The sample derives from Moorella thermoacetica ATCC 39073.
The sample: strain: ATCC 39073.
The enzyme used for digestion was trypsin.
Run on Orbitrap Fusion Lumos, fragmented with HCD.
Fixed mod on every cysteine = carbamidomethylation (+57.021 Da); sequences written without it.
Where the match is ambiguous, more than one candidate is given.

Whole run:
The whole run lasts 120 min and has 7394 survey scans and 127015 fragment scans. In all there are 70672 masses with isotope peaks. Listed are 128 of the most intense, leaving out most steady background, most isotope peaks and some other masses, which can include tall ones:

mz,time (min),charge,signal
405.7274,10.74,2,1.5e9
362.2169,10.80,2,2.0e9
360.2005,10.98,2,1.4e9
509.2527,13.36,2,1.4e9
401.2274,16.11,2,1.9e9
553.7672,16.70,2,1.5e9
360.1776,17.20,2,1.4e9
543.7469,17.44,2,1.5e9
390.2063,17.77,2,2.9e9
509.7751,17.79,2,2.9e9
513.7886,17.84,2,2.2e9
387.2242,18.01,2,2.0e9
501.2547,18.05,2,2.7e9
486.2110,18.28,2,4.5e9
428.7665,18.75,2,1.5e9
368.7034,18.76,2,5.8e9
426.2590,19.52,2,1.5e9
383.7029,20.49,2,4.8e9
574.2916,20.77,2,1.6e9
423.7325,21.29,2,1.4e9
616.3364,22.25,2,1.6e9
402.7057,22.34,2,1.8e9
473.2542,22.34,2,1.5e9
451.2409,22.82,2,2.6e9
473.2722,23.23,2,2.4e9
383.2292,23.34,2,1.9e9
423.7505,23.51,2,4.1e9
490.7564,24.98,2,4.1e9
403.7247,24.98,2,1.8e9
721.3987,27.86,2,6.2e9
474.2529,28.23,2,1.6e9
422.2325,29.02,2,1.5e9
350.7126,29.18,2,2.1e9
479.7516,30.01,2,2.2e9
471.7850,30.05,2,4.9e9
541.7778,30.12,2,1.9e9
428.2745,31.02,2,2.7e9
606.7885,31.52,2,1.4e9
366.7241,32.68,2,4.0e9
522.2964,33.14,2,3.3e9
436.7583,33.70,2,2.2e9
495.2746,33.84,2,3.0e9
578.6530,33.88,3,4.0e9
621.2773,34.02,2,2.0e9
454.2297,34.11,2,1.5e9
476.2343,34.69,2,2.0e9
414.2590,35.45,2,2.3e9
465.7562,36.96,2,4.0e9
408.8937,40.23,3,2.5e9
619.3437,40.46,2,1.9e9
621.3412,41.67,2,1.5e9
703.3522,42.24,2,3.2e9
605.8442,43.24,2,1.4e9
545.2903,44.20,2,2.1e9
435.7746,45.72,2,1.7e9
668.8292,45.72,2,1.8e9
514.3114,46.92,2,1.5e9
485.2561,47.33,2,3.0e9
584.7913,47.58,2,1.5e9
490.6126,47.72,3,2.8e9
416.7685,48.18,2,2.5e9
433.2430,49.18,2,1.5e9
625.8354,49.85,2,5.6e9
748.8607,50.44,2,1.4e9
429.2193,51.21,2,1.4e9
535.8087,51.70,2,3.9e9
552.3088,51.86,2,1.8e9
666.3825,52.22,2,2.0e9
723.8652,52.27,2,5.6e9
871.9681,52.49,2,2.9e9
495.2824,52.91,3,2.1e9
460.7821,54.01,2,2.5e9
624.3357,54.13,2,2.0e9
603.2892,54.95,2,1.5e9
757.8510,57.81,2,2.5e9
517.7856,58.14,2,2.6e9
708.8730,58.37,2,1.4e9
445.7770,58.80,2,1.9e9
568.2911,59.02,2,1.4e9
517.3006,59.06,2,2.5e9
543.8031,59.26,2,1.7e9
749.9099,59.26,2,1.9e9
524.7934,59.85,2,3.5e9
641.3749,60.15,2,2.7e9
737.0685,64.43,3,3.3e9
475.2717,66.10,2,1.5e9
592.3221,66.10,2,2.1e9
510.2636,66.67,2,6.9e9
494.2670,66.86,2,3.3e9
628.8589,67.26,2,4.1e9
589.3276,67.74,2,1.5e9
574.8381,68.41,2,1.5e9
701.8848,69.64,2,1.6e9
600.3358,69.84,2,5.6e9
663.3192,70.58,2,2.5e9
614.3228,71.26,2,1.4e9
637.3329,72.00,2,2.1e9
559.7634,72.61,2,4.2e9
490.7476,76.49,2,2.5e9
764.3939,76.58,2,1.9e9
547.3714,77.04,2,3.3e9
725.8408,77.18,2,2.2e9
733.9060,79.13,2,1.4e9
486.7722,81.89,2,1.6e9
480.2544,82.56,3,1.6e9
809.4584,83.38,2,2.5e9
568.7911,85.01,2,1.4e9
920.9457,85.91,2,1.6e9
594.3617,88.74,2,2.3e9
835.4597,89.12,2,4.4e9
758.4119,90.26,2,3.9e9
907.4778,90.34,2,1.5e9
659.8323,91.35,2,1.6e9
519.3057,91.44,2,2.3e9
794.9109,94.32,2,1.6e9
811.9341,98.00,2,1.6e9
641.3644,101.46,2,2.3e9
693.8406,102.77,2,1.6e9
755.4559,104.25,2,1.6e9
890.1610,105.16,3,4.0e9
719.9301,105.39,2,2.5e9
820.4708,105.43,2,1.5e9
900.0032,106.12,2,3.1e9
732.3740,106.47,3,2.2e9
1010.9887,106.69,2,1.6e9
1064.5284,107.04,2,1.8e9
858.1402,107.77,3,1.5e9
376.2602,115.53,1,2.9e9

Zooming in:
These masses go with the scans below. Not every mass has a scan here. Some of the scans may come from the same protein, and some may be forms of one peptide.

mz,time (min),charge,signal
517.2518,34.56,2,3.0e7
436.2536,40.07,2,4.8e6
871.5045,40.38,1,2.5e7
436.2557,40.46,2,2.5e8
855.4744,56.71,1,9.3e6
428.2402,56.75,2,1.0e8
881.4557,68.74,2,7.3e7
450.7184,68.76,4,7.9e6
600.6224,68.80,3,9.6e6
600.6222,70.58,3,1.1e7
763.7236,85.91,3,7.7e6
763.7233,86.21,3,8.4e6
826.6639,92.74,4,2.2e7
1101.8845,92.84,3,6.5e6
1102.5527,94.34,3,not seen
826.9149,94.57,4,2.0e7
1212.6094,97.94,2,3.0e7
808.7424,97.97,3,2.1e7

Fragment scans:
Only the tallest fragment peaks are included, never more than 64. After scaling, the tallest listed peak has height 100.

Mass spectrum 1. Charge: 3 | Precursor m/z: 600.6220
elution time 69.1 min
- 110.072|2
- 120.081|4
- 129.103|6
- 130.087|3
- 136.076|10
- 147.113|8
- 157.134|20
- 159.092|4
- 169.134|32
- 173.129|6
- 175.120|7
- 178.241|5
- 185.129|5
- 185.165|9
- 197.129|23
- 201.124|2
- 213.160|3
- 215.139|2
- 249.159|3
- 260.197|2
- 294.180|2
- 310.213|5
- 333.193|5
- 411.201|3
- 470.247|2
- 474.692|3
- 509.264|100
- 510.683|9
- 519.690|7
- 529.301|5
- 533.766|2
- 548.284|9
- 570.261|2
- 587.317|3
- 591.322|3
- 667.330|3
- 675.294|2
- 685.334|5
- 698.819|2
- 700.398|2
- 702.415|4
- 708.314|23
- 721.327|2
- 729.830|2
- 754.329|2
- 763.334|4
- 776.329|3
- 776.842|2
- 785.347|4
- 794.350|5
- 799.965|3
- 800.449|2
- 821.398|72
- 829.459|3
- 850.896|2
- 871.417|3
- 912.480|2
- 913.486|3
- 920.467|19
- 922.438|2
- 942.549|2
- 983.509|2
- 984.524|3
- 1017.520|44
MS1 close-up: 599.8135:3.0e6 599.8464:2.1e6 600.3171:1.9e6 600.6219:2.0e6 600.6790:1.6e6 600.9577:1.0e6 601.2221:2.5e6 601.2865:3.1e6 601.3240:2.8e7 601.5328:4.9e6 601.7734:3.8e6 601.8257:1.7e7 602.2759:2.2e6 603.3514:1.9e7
Interpretation: VIEYGGDGVATLSVPER and a calcium ion in place of two protons (+37.947 Da), position not fixed by the fragments
ID confidence: low, 40%
Protein: Aconitase (Moth_1882, Q2RHA7), if the peptide is right
Peak annotations: 175.120 y1 | 587.317 y5 | 700.398 y6 | 729.830 y14(2+) | 794.350 y15(2+) | 850.896 y16(2+) | 213.160 b2 | 785.347 y15-18(2+) | 185.165 a2 | 136.076 Imm-Y

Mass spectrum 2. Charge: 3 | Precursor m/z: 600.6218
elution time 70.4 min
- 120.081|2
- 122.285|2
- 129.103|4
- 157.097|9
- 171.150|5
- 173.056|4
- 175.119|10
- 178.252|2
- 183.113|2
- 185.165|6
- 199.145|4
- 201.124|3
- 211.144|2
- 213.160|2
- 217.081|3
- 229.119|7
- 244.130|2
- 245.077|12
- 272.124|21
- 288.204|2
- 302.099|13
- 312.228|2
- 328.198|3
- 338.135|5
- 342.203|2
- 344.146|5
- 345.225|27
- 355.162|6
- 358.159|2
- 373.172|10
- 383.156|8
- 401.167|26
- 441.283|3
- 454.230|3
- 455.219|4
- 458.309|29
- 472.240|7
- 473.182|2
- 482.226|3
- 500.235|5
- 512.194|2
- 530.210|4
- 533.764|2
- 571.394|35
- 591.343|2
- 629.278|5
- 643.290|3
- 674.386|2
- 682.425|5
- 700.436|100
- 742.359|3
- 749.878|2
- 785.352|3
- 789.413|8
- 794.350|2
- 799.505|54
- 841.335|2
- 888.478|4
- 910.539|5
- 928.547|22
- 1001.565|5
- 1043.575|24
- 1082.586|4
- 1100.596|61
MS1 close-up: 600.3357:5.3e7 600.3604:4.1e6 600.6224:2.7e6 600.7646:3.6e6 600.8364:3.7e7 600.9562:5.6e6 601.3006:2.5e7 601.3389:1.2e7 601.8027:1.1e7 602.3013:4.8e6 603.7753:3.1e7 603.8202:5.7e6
Interpretation: unidentified

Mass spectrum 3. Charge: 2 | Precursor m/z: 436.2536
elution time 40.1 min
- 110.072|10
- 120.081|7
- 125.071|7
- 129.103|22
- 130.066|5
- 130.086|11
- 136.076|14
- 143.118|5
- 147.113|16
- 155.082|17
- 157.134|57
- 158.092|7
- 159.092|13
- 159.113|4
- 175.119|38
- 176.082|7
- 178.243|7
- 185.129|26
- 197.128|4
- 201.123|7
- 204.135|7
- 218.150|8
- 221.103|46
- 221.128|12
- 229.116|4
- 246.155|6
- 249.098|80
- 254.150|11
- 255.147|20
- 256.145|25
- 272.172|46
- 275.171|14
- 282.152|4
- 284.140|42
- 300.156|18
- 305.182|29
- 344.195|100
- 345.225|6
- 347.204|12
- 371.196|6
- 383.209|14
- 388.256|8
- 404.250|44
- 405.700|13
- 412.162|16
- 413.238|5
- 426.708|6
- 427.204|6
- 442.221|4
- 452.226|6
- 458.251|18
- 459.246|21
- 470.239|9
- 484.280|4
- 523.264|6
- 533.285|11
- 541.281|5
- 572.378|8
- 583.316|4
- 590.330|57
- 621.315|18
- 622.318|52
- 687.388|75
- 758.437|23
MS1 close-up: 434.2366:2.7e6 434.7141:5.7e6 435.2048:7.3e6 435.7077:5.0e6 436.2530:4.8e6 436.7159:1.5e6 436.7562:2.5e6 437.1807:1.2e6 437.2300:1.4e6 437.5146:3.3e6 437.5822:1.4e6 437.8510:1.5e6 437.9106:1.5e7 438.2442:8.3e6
Interpretation: LAPWVSAK
ID confidence: fairly high, 90%
Protein: Aconitase (Moth_1882, Q2RHA7)
Peak annotations: 147.113 y1 | 218.150 y2 | 305.182 y3 | 404.250 y4 | 590.330 y5 | 687.388 y6 | 344.195 y6(2+) | 185.129 b2 | 129.103 y1-18 | 130.086 y1-17 | 201.123 y2-17 | 157.134 a2 | 383.209 internal-PWV | 470.239 internal-PWVS | 541.281 internal-PWVSA | 159.092 Imm-W

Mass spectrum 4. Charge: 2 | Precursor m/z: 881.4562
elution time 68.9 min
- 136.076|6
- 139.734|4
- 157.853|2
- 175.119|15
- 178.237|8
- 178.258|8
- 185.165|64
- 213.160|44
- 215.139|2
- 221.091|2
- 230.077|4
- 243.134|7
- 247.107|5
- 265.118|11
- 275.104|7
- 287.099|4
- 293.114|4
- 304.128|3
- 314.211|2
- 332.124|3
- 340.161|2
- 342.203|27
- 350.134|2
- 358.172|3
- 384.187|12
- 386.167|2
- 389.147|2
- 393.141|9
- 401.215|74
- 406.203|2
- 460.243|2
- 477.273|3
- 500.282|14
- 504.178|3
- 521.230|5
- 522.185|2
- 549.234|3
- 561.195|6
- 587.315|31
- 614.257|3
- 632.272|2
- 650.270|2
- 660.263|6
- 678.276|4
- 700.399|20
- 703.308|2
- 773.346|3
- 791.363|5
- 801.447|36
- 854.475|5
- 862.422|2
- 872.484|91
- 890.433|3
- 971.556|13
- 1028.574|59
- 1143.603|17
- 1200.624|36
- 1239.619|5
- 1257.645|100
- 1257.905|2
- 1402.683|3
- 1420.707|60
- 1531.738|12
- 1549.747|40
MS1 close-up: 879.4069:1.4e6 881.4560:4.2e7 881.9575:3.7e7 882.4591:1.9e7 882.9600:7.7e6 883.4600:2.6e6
Interpretation: VIEYGGDGVATLSVPER
ID confidence: high, 99%
Protein: Aconitase (Moth_1882, Q2RHA7)
Peak annotations: 175.119 y1 | 401.215 y3 | 500.282 y4 | 587.315 y5 | 700.399 y6 | 801.447 y7 | 872.484 y8 | 971.556 y9 | 1028.574 y10 | 1143.603 y11 | 1200.624 y12 | 1257.645 y13 | 1420.707 y14 | 1549.747 y15 | 213.160 b2 | 342.203 b3 | 791.363 b8 | 890.433 b9 | 384.187 y3-17 | 854.475 y8-18 | 477.273 y9-18(2+) | 1531.738 y15-18 | 773.346 b8-18 | 185.165 a2 | 314.211 a3 | 215.139 internal-TL | 221.091 internal-YG | 230.077 internal-GGD | 243.134 internal-IE | 265.118 internal-EY-28 | 275.104 internal-EY-18 | 287.099 internal-GGDG | 293.114 internal-EY | 332.124 internal-EYG-18 | 350.134 internal-EYG | 393.141 internal-YGGD | 136.076 Imm-Y

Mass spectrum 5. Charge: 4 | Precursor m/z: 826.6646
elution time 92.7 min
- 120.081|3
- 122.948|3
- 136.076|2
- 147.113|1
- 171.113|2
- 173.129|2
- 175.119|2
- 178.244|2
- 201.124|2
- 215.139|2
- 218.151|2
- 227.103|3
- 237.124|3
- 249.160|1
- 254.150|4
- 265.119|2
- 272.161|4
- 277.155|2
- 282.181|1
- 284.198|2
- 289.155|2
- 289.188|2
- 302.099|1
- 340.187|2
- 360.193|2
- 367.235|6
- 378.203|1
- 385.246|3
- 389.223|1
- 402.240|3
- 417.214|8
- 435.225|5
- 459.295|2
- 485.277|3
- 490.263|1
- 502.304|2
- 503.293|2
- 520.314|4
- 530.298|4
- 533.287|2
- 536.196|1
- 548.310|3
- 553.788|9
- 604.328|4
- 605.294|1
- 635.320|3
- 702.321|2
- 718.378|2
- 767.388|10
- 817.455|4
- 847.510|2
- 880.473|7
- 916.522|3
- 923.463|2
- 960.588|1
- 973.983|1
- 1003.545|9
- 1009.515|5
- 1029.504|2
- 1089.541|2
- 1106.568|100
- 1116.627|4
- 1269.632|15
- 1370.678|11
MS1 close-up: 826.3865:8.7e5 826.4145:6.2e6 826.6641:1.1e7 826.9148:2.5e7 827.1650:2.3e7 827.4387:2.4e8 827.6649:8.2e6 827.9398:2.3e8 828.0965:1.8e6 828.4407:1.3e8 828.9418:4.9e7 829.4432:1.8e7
Interpretation: LSVSYVDHNTLQTGFENADDHLFLQGIAAK
ID confidence: fairly high, 90%
Protein: Aconitase (Moth_1882, Q2RHA7)
Peak annotations: 147.113 y1 | 218.151 y2 | 289.188 y3 | 459.295 y5 | 847.510 y8 | 960.588 y9 | 923.463 y17(2+) | 973.983 y18(2+) | 201.124 b2 | 1029.504 b28(3+) | 272.161 y3-17 | 385.246 y4-17 | 282.181 b3-18 | 173.129 a2 | 120.081 Imm-F | 136.076 Imm-Y
Likely also present: LGITYPEIYAMQVR, 2+, precursor 827.44. Ions: 171.113 b2 | 175.119 y1 | 284.198 b3 | 533.287 y4 | 548.310 b5 | 604.328 y5 | 767.388 y6 | 880.473 y7 | 1009.515 y8 | 1106.568 y9 | 1269.632 y10 | 1370.678 y11

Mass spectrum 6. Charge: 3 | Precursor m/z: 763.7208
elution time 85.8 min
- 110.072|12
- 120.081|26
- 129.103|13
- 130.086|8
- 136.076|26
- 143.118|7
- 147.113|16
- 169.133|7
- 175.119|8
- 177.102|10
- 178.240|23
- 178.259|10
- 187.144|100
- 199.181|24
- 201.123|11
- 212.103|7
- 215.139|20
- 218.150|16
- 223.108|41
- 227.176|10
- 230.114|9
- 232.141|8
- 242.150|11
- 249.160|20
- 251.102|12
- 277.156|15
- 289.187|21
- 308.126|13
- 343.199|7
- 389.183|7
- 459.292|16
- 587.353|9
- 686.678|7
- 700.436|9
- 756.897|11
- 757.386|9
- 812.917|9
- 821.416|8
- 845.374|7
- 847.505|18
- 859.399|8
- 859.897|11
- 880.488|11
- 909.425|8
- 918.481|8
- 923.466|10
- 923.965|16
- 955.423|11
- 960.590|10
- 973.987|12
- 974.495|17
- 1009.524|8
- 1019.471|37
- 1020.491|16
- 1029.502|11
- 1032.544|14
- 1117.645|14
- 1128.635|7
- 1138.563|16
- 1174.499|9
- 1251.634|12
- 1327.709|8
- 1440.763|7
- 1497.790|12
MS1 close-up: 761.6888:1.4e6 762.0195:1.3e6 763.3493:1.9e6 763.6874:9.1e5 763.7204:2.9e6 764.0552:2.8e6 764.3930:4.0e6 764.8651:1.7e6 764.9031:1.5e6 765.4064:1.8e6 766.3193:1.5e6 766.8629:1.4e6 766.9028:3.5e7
Compared with scan 5, this peptide measures about 1014.49 Da lighter. The peaks in common include scan 5's y1, y2, y3, y5, y8, y9, y17(2+) and y18(2+).
Interpretation: TLQTGFENADDHLFLQGIAAK
ID confidence: high, 99%
Protein: Aconitase (Moth_1882, Q2RHA7)
Peak annotations: 147.113 y1 | 218.150 y2 | 289.187 y3 | 459.292 y5 | 587.353 y6 | 700.436 y7 | 847.505 y8 | 960.590 y9 | 1327.709 y12 | 756.897 y14(2+) | 821.416 y15(2+) | 923.466 y17(2+) | 973.987 y18(2+) | 215.139 b2 | 343.199 b3 | 129.103 y1-18 | 130.086 y1-17 | 201.123 y2-17 | 1029.502 y19-17(2+) | 1174.499 b11-18 | 187.144 a2 | 212.103 internal-QT-18 | 230.114 internal-QT | 242.150 internal-LQ | 110.072 Imm-H | 120.081 Imm-F | 923.965 y17(2+) isotope | 974.495 y18(2+) isotope

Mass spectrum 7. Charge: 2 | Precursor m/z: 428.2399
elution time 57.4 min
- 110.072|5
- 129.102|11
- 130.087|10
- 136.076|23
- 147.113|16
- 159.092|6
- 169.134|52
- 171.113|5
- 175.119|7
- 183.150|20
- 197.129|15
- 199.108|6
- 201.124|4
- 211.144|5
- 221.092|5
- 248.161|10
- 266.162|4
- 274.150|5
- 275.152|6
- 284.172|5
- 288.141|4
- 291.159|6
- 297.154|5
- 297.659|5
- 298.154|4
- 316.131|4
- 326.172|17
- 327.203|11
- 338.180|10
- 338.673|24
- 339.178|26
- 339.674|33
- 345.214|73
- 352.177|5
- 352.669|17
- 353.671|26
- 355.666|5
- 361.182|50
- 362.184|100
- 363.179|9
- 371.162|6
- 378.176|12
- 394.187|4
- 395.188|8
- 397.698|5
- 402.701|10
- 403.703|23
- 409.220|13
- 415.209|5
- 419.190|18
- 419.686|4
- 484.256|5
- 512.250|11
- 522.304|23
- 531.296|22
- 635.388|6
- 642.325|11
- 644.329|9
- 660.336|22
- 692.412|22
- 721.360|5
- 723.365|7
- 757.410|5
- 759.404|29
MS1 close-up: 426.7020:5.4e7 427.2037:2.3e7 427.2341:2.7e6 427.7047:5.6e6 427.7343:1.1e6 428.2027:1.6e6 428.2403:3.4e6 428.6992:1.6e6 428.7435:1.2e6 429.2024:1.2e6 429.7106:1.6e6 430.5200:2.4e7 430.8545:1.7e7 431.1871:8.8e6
Interpretation: YGIIFSR
ID confidence: medium, 80%
Protein: Aconitase (Moth_1882, Q2RHA7), if the peptide is right
Peak annotations: 175.119 y1 | 409.220 y3 | 522.304 y4 | 635.388 y5 | 692.412 y6 | 221.092 b2 | 136.076 Imm-Y

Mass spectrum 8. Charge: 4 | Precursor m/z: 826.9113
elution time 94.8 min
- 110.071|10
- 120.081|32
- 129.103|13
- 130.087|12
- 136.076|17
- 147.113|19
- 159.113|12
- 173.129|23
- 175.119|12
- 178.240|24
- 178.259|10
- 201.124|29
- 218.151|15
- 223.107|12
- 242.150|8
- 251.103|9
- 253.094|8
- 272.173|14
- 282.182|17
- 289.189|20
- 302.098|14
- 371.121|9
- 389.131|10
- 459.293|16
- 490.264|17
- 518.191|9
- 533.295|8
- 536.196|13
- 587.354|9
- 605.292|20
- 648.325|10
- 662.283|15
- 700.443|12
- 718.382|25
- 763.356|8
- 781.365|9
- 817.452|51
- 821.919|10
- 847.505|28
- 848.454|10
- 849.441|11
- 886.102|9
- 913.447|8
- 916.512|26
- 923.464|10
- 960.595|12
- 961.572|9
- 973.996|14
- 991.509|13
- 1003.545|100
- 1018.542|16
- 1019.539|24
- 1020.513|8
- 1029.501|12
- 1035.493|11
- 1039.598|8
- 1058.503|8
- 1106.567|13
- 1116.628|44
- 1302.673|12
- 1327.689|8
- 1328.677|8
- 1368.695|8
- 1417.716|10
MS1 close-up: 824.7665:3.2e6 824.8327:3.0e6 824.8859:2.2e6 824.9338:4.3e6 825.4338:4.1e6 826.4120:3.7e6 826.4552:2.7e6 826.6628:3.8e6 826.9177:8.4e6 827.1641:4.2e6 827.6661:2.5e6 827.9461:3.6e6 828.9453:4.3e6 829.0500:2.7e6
Interpretation: LSVSYVDHNTLQTGFENADDHLFLQGIAAK isolated at M+1
ID confidence: very low, 35%
Competing matches: LSVSYVDHN[Deamidated]TLQTGFENADDHLFLQGIAAK - very low, 35%; LSVSYVDHNTLQ[Deamidated]TGFENADDHLFLQGIAAK - very low, 10%
Protein: Aconitase (Moth_1882, Q2RHA7)
Peak annotations (first sequence): 147.113 y1 | 218.151 y2 | 289.189 y3 | 459.293 y5 | 587.354 y6 | 700.443 y7 | 847.505 y8 | 960.595 y9 | 1327.689 y12 | 923.464 y17(2+) | 973.996 y18(2+) | 201.124 b2 | 1029.501 b28(3+) | 129.103 y1-18 | 130.087 y1-17 | 1368.695 y25-18(2+) | 282.182 b3-18 | 173.129 a2 | 242.150 internal-GIA | 302.098 internal-ADD | 110.071 Imm-H | 120.081 Imm-F | 136.076 Imm-Y

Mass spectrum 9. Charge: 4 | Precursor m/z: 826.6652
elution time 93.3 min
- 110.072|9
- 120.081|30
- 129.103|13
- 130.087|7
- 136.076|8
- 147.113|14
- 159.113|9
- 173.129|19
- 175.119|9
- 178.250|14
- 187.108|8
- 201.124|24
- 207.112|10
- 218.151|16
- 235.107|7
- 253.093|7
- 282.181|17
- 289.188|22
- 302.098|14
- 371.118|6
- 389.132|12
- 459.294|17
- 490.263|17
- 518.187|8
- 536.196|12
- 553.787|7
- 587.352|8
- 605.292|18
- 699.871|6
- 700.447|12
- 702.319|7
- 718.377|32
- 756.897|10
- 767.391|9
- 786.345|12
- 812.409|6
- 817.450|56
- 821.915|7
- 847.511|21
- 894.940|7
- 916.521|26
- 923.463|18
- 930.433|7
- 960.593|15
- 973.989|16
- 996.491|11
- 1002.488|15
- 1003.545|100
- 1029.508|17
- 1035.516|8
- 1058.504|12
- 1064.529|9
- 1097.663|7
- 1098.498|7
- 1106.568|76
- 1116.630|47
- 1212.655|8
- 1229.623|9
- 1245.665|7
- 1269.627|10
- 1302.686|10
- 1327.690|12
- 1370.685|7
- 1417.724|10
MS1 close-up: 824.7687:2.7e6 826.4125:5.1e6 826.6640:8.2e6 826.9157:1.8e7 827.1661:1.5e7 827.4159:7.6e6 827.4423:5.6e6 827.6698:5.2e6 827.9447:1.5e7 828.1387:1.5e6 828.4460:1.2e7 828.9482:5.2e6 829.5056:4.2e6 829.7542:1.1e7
The same precursor as scan 5. The peaks in common include that scan's y1, y2, y3, y5, y8, y9, y17(2+) and y18(2+).
Interpretation: LSVSYVDHNTLQTGFENADDHLFLQGIAAK
ID confidence: high, 99%
Protein: Aconitase (Moth_1882, Q2RHA7)
Peak annotations: 147.113 y1 | 218.151 y2 | 289.188 y3 | 459.294 y5 | 587.352 y6 | 700.447 y7 | 847.511 y8 | 960.593 y9 | 1097.663 y10 | 1327.690 y12 | 699.871 y13(2+) | 756.897 y14(2+) | 894.940 y16(2+) | 923.463 y17(2+) | 973.989 y18(2+) | 201.124 b2 | 1229.623 b11 | 1029.508 b28(3+) | 129.103 y1-18 | 130.087 y1-17 | 812.409 y15-18(2+) | 282.181 b3-18 | 173.129 a2 | 302.098 internal-ADD | 110.072 Imm-H | 120.081 Imm-F | 136.076 Imm-Y
Likely also present: LGITYPEIYAMQVR, 2+, precursor 827.44. Ions: 175.119 y1 | 767.391 y6 | 1106.568 y9 | 1269.627 y10 | 1370.685 y11

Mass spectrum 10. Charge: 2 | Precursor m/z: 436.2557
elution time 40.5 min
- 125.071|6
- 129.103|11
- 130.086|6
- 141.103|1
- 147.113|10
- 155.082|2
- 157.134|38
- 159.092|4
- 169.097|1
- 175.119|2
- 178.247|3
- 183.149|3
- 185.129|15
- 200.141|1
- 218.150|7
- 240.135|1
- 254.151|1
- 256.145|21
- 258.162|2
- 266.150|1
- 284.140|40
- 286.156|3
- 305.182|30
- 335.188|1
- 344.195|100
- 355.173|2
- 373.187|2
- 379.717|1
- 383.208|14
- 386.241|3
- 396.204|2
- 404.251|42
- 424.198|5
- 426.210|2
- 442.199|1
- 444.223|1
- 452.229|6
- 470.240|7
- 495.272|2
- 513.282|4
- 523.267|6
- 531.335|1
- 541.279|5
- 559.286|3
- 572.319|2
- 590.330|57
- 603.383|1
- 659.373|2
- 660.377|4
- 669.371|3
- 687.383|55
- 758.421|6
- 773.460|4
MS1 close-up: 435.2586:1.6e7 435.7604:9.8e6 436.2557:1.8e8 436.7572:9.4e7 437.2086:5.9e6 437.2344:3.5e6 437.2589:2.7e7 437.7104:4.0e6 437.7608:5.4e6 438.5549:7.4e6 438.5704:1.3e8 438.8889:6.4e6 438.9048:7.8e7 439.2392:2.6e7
The same precursor as scan 3 and at about the same time. Recurring here: scan 3's b2, y1, y2, y3, y4, y5, y6 and y6(2+).
Interpretation: LAPWVSAK
ID confidence: high, 99%
Protein: Aconitase (Moth_1882, Q2RHA7)
Peak annotations: 147.113 y1 | 218.150 y2 | 305.182 y3 | 404.251 y4 | 590.330 y5 | 687.383 y6 | 344.195 y6(2+) | 758.421 y7 | 379.717 y7(2+) | 185.129 b2 | 129.103 y1-18 | 130.086 y1-17 | 200.141 y2-18 | 386.241 y4-18 | 572.319 y5-18 | 669.371 y6-18 | 335.188 y6-18(2+) | 157.134 a2 | 141.103 internal-AP-28 | 169.097 internal-AP | 256.145 internal-PW-28 | 258.162 internal-WV-28 | 284.140 internal-PW | 286.156 internal-WV | 373.187 internal-WVS | 383.208 internal-PWV | 444.223 internal-WVSA | 470.240 internal-PWVS | 541.279 internal-PWVSA | 159.092 Imm-W

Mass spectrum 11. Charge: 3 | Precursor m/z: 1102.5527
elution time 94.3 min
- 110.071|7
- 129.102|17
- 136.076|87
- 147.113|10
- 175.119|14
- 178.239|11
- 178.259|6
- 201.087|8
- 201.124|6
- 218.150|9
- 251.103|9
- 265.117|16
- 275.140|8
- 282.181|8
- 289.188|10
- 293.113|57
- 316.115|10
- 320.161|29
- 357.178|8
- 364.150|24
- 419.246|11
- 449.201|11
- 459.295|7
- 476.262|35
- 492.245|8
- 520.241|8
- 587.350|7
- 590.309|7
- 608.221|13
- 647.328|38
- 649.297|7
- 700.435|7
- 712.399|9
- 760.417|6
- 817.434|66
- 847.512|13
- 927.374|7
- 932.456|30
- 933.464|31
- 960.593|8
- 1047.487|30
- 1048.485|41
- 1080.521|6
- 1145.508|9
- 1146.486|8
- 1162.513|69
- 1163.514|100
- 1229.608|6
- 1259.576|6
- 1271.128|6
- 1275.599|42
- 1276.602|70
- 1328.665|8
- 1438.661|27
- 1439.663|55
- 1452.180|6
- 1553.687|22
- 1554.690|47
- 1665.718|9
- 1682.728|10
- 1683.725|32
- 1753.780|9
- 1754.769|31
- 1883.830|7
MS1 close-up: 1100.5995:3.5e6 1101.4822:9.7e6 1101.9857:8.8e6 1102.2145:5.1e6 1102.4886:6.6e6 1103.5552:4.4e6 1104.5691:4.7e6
Interpretation: LSVSYVDHNTLQTGFENADDHLFLQGIAAK isolated at M+2
ID confidence: medium, 75%
Competing matches: LSVSYVDHNTLQTGFEN[Deamidated]ADDHLFLQGIAAK isolated at M+1 - very low, 5%
Protein: Aconitase (Moth_1882, Q2RHA7)
Peak annotations (first sequence): 147.113 y1 | 218.150 y2 | 289.188 y3 | 459.295 y5 | 587.350 y6 | 700.435 y7 | 847.512 y8 | 960.593 y9 | 201.124 b2 | 1229.608 b11 | 129.102 y1-18 | 282.181 b3-18 | 1163.514 b21-18(2+) | 110.071 Imm-H | 136.076 Imm-Y

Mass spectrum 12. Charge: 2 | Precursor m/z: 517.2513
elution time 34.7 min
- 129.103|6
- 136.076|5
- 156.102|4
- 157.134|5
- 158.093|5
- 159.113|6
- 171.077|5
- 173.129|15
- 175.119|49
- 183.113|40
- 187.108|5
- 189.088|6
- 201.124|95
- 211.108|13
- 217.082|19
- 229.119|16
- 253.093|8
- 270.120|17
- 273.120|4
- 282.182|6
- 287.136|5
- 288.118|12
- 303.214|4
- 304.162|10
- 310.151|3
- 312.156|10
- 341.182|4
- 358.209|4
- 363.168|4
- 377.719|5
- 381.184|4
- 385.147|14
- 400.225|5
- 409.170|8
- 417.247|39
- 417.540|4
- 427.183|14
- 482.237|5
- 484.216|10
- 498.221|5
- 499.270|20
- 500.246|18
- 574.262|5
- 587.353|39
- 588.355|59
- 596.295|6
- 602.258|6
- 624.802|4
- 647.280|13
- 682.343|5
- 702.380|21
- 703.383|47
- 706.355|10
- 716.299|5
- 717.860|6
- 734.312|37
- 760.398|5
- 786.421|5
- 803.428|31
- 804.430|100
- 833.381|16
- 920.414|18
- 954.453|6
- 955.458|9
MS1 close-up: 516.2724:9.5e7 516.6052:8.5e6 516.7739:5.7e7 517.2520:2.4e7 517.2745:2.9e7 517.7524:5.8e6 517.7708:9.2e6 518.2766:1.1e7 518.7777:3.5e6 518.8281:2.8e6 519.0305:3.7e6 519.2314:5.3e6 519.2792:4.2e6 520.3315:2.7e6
Interpretation: LSVSYVDHN
ID confidence: high, 99%
Protein: Aconitase (Moth_1882, Q2RHA7)
Peak annotations: 270.120 y2 | 385.147 y3 | 484.216 y4 | 647.280 y5 | 734.312 y6 | 833.381 y7 | 920.414 y8 | 201.124 b2 | 253.093 y2-17 | 716.299 y6-18 | 183.113 b2-18 | 282.182 b3-18 | 173.129 a2 | 136.076 Imm-Y

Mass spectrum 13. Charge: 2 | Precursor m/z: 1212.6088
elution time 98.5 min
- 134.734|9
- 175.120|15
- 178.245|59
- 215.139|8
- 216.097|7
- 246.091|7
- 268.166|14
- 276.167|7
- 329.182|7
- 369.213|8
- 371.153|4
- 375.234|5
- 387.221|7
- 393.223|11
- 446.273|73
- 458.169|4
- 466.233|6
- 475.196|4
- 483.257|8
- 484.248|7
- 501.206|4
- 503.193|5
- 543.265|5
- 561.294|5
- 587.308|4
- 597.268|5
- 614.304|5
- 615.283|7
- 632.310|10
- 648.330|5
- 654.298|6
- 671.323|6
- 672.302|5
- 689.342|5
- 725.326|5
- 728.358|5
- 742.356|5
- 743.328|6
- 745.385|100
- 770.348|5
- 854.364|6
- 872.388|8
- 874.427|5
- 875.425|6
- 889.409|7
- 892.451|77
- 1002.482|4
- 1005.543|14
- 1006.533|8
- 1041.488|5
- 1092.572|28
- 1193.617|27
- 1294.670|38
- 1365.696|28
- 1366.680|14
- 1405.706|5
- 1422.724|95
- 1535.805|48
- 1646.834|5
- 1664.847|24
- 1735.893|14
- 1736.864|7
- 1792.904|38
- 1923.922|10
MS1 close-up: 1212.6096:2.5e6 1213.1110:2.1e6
Interpretation: ATITNMGAELGATTSIFPSDAVTR
ID confidence: high, 99%
Protein: Aconitase (Moth_1882, Q2RHA7)
Peak annotations: 175.120 y1 | 276.167 y2 | 375.234 y3 | 446.273 y4 | 561.294 y5 | 648.330 y6 | 745.385 y7 | 892.451 y8 | 1005.543 y9 | 1092.572 y10 | 1193.617 y11 | 1294.670 y12 | 1365.696 y13 | 1422.724 y14 | 1535.805 y15 | 1664.847 y16 | 1735.893 y17 | 1792.904 y18 | 1923.922 y19 | 387.221 b4 | 632.310 b6 | 689.342 b7 | 889.409 b9 | 1002.482 b10 | 728.358 y7-17 | 874.427 y8-18 | 875.425 y8-17 | 1405.706 y14-17 | 1646.834 y16-18 | 268.166 b3-18 | 369.213 b4-18 | 483.257 b5-18 | 484.248 b5-17 | 614.304 b6-18 | 615.283 b6-17 | 671.323 b7-18 | 672.302 b7-17 | 742.356 b8-18 | 743.328 b8-17 | 872.388 b9-17 | 1041.488 b11-18 | 215.139 internal-TI | 216.097 internal-TN | 246.091 internal-NM | 329.182 internal-ITN

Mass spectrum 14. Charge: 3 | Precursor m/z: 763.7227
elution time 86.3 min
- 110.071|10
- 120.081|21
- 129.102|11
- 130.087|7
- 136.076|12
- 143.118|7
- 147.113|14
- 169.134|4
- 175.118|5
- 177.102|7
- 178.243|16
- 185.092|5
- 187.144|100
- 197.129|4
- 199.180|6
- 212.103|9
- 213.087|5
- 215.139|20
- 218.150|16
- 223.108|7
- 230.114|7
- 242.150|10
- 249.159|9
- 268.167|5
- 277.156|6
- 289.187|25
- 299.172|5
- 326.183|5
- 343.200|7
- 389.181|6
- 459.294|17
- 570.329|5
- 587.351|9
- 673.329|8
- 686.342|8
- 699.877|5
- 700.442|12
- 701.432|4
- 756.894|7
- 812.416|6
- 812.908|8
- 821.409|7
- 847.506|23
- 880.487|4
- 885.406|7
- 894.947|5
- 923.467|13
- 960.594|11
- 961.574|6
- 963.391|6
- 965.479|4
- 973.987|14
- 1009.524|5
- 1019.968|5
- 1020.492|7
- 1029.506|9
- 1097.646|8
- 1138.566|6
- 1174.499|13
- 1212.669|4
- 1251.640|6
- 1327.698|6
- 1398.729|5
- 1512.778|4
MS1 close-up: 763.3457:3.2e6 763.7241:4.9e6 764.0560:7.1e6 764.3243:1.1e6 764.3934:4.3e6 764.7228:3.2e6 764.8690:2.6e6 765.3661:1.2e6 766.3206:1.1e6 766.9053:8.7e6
Same precursor as scan 6 and at about the same time. Shared peaks include that scan's y7, y8, y9, y12, y14(2+), y15(2+), y17(2+) and y18(2+).
Interpretation: TLQTGFENADDHLFLQGIAAK
ID confidence: high, 99%
Protein: Aconitase (Moth_1882, Q2RHA7)
Peak annotations: 147.113 y1 | 218.150 y2 | 289.187 y3 | 459.294 y5 | 587.351 y6 | 700.442 y7 | 847.506 y8 | 960.594 y9 | 1097.646 y10 | 1212.669 y11 | 1327.698 y12 | 1398.729 y13 | 699.877 y13(2+) | 1512.778 y14 | 756.894 y14(2+) | 821.409 y15(2+) | 894.947 y16(2+) | 923.467 y17(2+) | 973.987 y18(2+) | 215.139 b2 | 343.200 b3 | 129.102 y1-18 | 130.087 y1-17 | 570.329 y6-17 | 812.416 y15-18(2+) | 812.908 y15-17(2+) | 965.479 y18-17(2+) | 1029.506 y19-17(2+) | 197.129 b2-18 | 1174.499 b11-18 | 187.144 a2 | 212.103 internal-QT-18 | 230.114 internal-QT | 242.150 internal-LQ | 299.172 internal-LQG | 110.071 Imm-H | 120.081 Imm-F

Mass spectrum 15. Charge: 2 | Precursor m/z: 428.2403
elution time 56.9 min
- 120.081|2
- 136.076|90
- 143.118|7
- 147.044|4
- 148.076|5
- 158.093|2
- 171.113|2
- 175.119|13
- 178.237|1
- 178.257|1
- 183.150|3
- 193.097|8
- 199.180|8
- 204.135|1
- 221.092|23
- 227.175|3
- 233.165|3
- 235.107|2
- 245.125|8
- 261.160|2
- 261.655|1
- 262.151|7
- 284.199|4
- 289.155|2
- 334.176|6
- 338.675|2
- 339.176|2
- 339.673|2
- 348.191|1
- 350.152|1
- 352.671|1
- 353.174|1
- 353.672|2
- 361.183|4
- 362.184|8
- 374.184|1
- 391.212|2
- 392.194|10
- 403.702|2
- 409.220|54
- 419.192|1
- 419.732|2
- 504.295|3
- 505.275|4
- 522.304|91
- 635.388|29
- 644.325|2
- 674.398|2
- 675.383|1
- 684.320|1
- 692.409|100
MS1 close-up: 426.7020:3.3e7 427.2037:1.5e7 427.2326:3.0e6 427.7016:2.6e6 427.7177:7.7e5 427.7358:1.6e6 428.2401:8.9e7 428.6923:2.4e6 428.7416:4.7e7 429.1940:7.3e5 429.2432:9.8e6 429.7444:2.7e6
Interpretation: YGIIFSR
ID confidence: high, 99%
Protein: Aconitase (Moth_1882, Q2RHA7)
Peak annotations: 175.119 y1 | 262.151 y2 | 409.220 y3 | 522.304 y4 | 261.655 y4(2+) | 635.388 y5 | 692.409 y6 | 221.092 b2 | 334.176 b3 | 158.093 y1-17 | 245.125 y2-17 | 391.212 y3-18 | 392.194 y3-17 | 504.295 y4-18 | 505.275 y4-17 | 674.398 y6-18 | 675.383 y6-17 | 193.097 a2 | 143.118 internal-GI-28 | 171.113 internal-GI | 199.180 internal-II-28 | 227.175 internal-II | 233.165 internal-IF-28 | 235.107 internal-FS | 261.160 internal-IF | 284.199 internal-GII | 348.191 internal-IFS | 120.081 Imm-F | 136.076 Imm-Y

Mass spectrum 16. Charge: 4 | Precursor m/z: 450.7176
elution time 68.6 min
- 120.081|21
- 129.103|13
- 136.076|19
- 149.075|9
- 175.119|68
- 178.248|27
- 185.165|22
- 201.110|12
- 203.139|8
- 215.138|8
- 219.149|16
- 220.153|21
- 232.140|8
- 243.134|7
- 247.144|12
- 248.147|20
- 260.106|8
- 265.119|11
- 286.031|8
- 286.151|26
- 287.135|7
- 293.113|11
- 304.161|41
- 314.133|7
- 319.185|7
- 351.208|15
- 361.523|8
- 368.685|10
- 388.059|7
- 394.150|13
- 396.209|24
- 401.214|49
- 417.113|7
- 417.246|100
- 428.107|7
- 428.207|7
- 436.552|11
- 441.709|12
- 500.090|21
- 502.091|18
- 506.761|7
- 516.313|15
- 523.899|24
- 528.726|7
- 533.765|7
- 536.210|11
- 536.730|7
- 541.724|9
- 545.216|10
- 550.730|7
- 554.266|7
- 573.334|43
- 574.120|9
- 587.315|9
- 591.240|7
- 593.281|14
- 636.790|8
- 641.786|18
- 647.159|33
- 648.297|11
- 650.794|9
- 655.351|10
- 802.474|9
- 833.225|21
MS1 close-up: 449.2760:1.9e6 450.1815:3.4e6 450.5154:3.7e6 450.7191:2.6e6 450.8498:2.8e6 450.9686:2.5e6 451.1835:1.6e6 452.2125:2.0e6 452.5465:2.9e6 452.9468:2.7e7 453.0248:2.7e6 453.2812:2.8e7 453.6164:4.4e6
Interpretation: VIEYGGDGVATLSVPER and a calcium ion in place of two protons (+37.947 Da), position not fixed by the fragments
ID confidence: low, 40%
Protein: Aconitase (Moth_1882, Q2RHA7), if the peptide is right
Peak annotations: 175.119 y1 | 304.161 y2 | 401.214 y3 | 201.110 y3(2+) | 587.315 y5 | 648.297 y13(2+) | 286.151 y2-18 | 287.135 y2-17 | 185.165 a2 | 136.076 Imm-Y

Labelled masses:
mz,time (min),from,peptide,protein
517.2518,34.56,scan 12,LSVSYVDHN,Aconitase (Q2RHA7)
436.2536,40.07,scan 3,LAPWVSAK,Aconitase (Q2RHA7)
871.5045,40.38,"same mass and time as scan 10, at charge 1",LAPWVSAK,Aconitase (Q2RHA7)
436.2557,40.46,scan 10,LAPWVSAK,Aconitase (Q2RHA7)
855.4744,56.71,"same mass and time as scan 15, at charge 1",YGIIFSR,Aconitase (Q2RHA7)
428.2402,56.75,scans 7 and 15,YGIIFSR,Aconitase (Q2RHA7)
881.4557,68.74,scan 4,VIEYGGDGVATLSVPER,Aconitase (Q2RHA7)
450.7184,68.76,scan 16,"VIEYGGDGVATLSVPER, carrying a calcium ion in place of two protons (+37.947 Da) at an undetermined site (only a guess)","Aconitase (Q2RHA7), if the peptide is right"
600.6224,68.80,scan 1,"VIEYGGDGVATLSVPER plus a calcium ion in place of two protons (+37.947 Da), site not determined (only a guess)","Aconitase (Q2RHA7), if the peptide is right"
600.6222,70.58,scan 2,no label,-
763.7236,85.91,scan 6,TLQTGFENADDHLFLQGIAAK,Aconitase (Q2RHA7)
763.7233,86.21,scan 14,TLQTGFENADDHLFLQGIAAK,Aconitase (Q2RHA7)
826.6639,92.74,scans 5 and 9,LSVSYVDHNTLQTGFENADDHLFLQGIAAK,Aconitase (Q2RHA7)
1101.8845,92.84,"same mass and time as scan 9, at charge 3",LSVSYVDHNTLQTGFENADDHLFLQGIAAK,Aconitase (Q2RHA7)
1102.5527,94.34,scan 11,LSVSYVDHNTLQTGFENADDHLFLQGIAAK isolated at M+2 (uncertain),Aconitase (Q2RHA7)
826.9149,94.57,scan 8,LSVSYVDHNTLQTGFENADDHLFLQGIAAK isolated at M+1 (modification uncertain),Aconitase (Q2RHA7)
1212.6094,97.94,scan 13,ATITNMGAELGATTSIFPSDAVTR,Aconitase (Q2RHA7)
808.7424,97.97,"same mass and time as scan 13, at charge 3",ATITNMGAELGATTSIFPSDAVTR,Aconitase (Q2RHA7)

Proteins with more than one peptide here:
- Scans 3, 4, 5, 6, 8, 9, 10, 11, 12, 13, 14 and 15: 7 peptides of Aconitase (Moth_1882, Q2RHA7). These scans cover residues 58-94, 165-172 and 191-231 of its 641 residues. Scans 1, 7 and 16 may belong here too.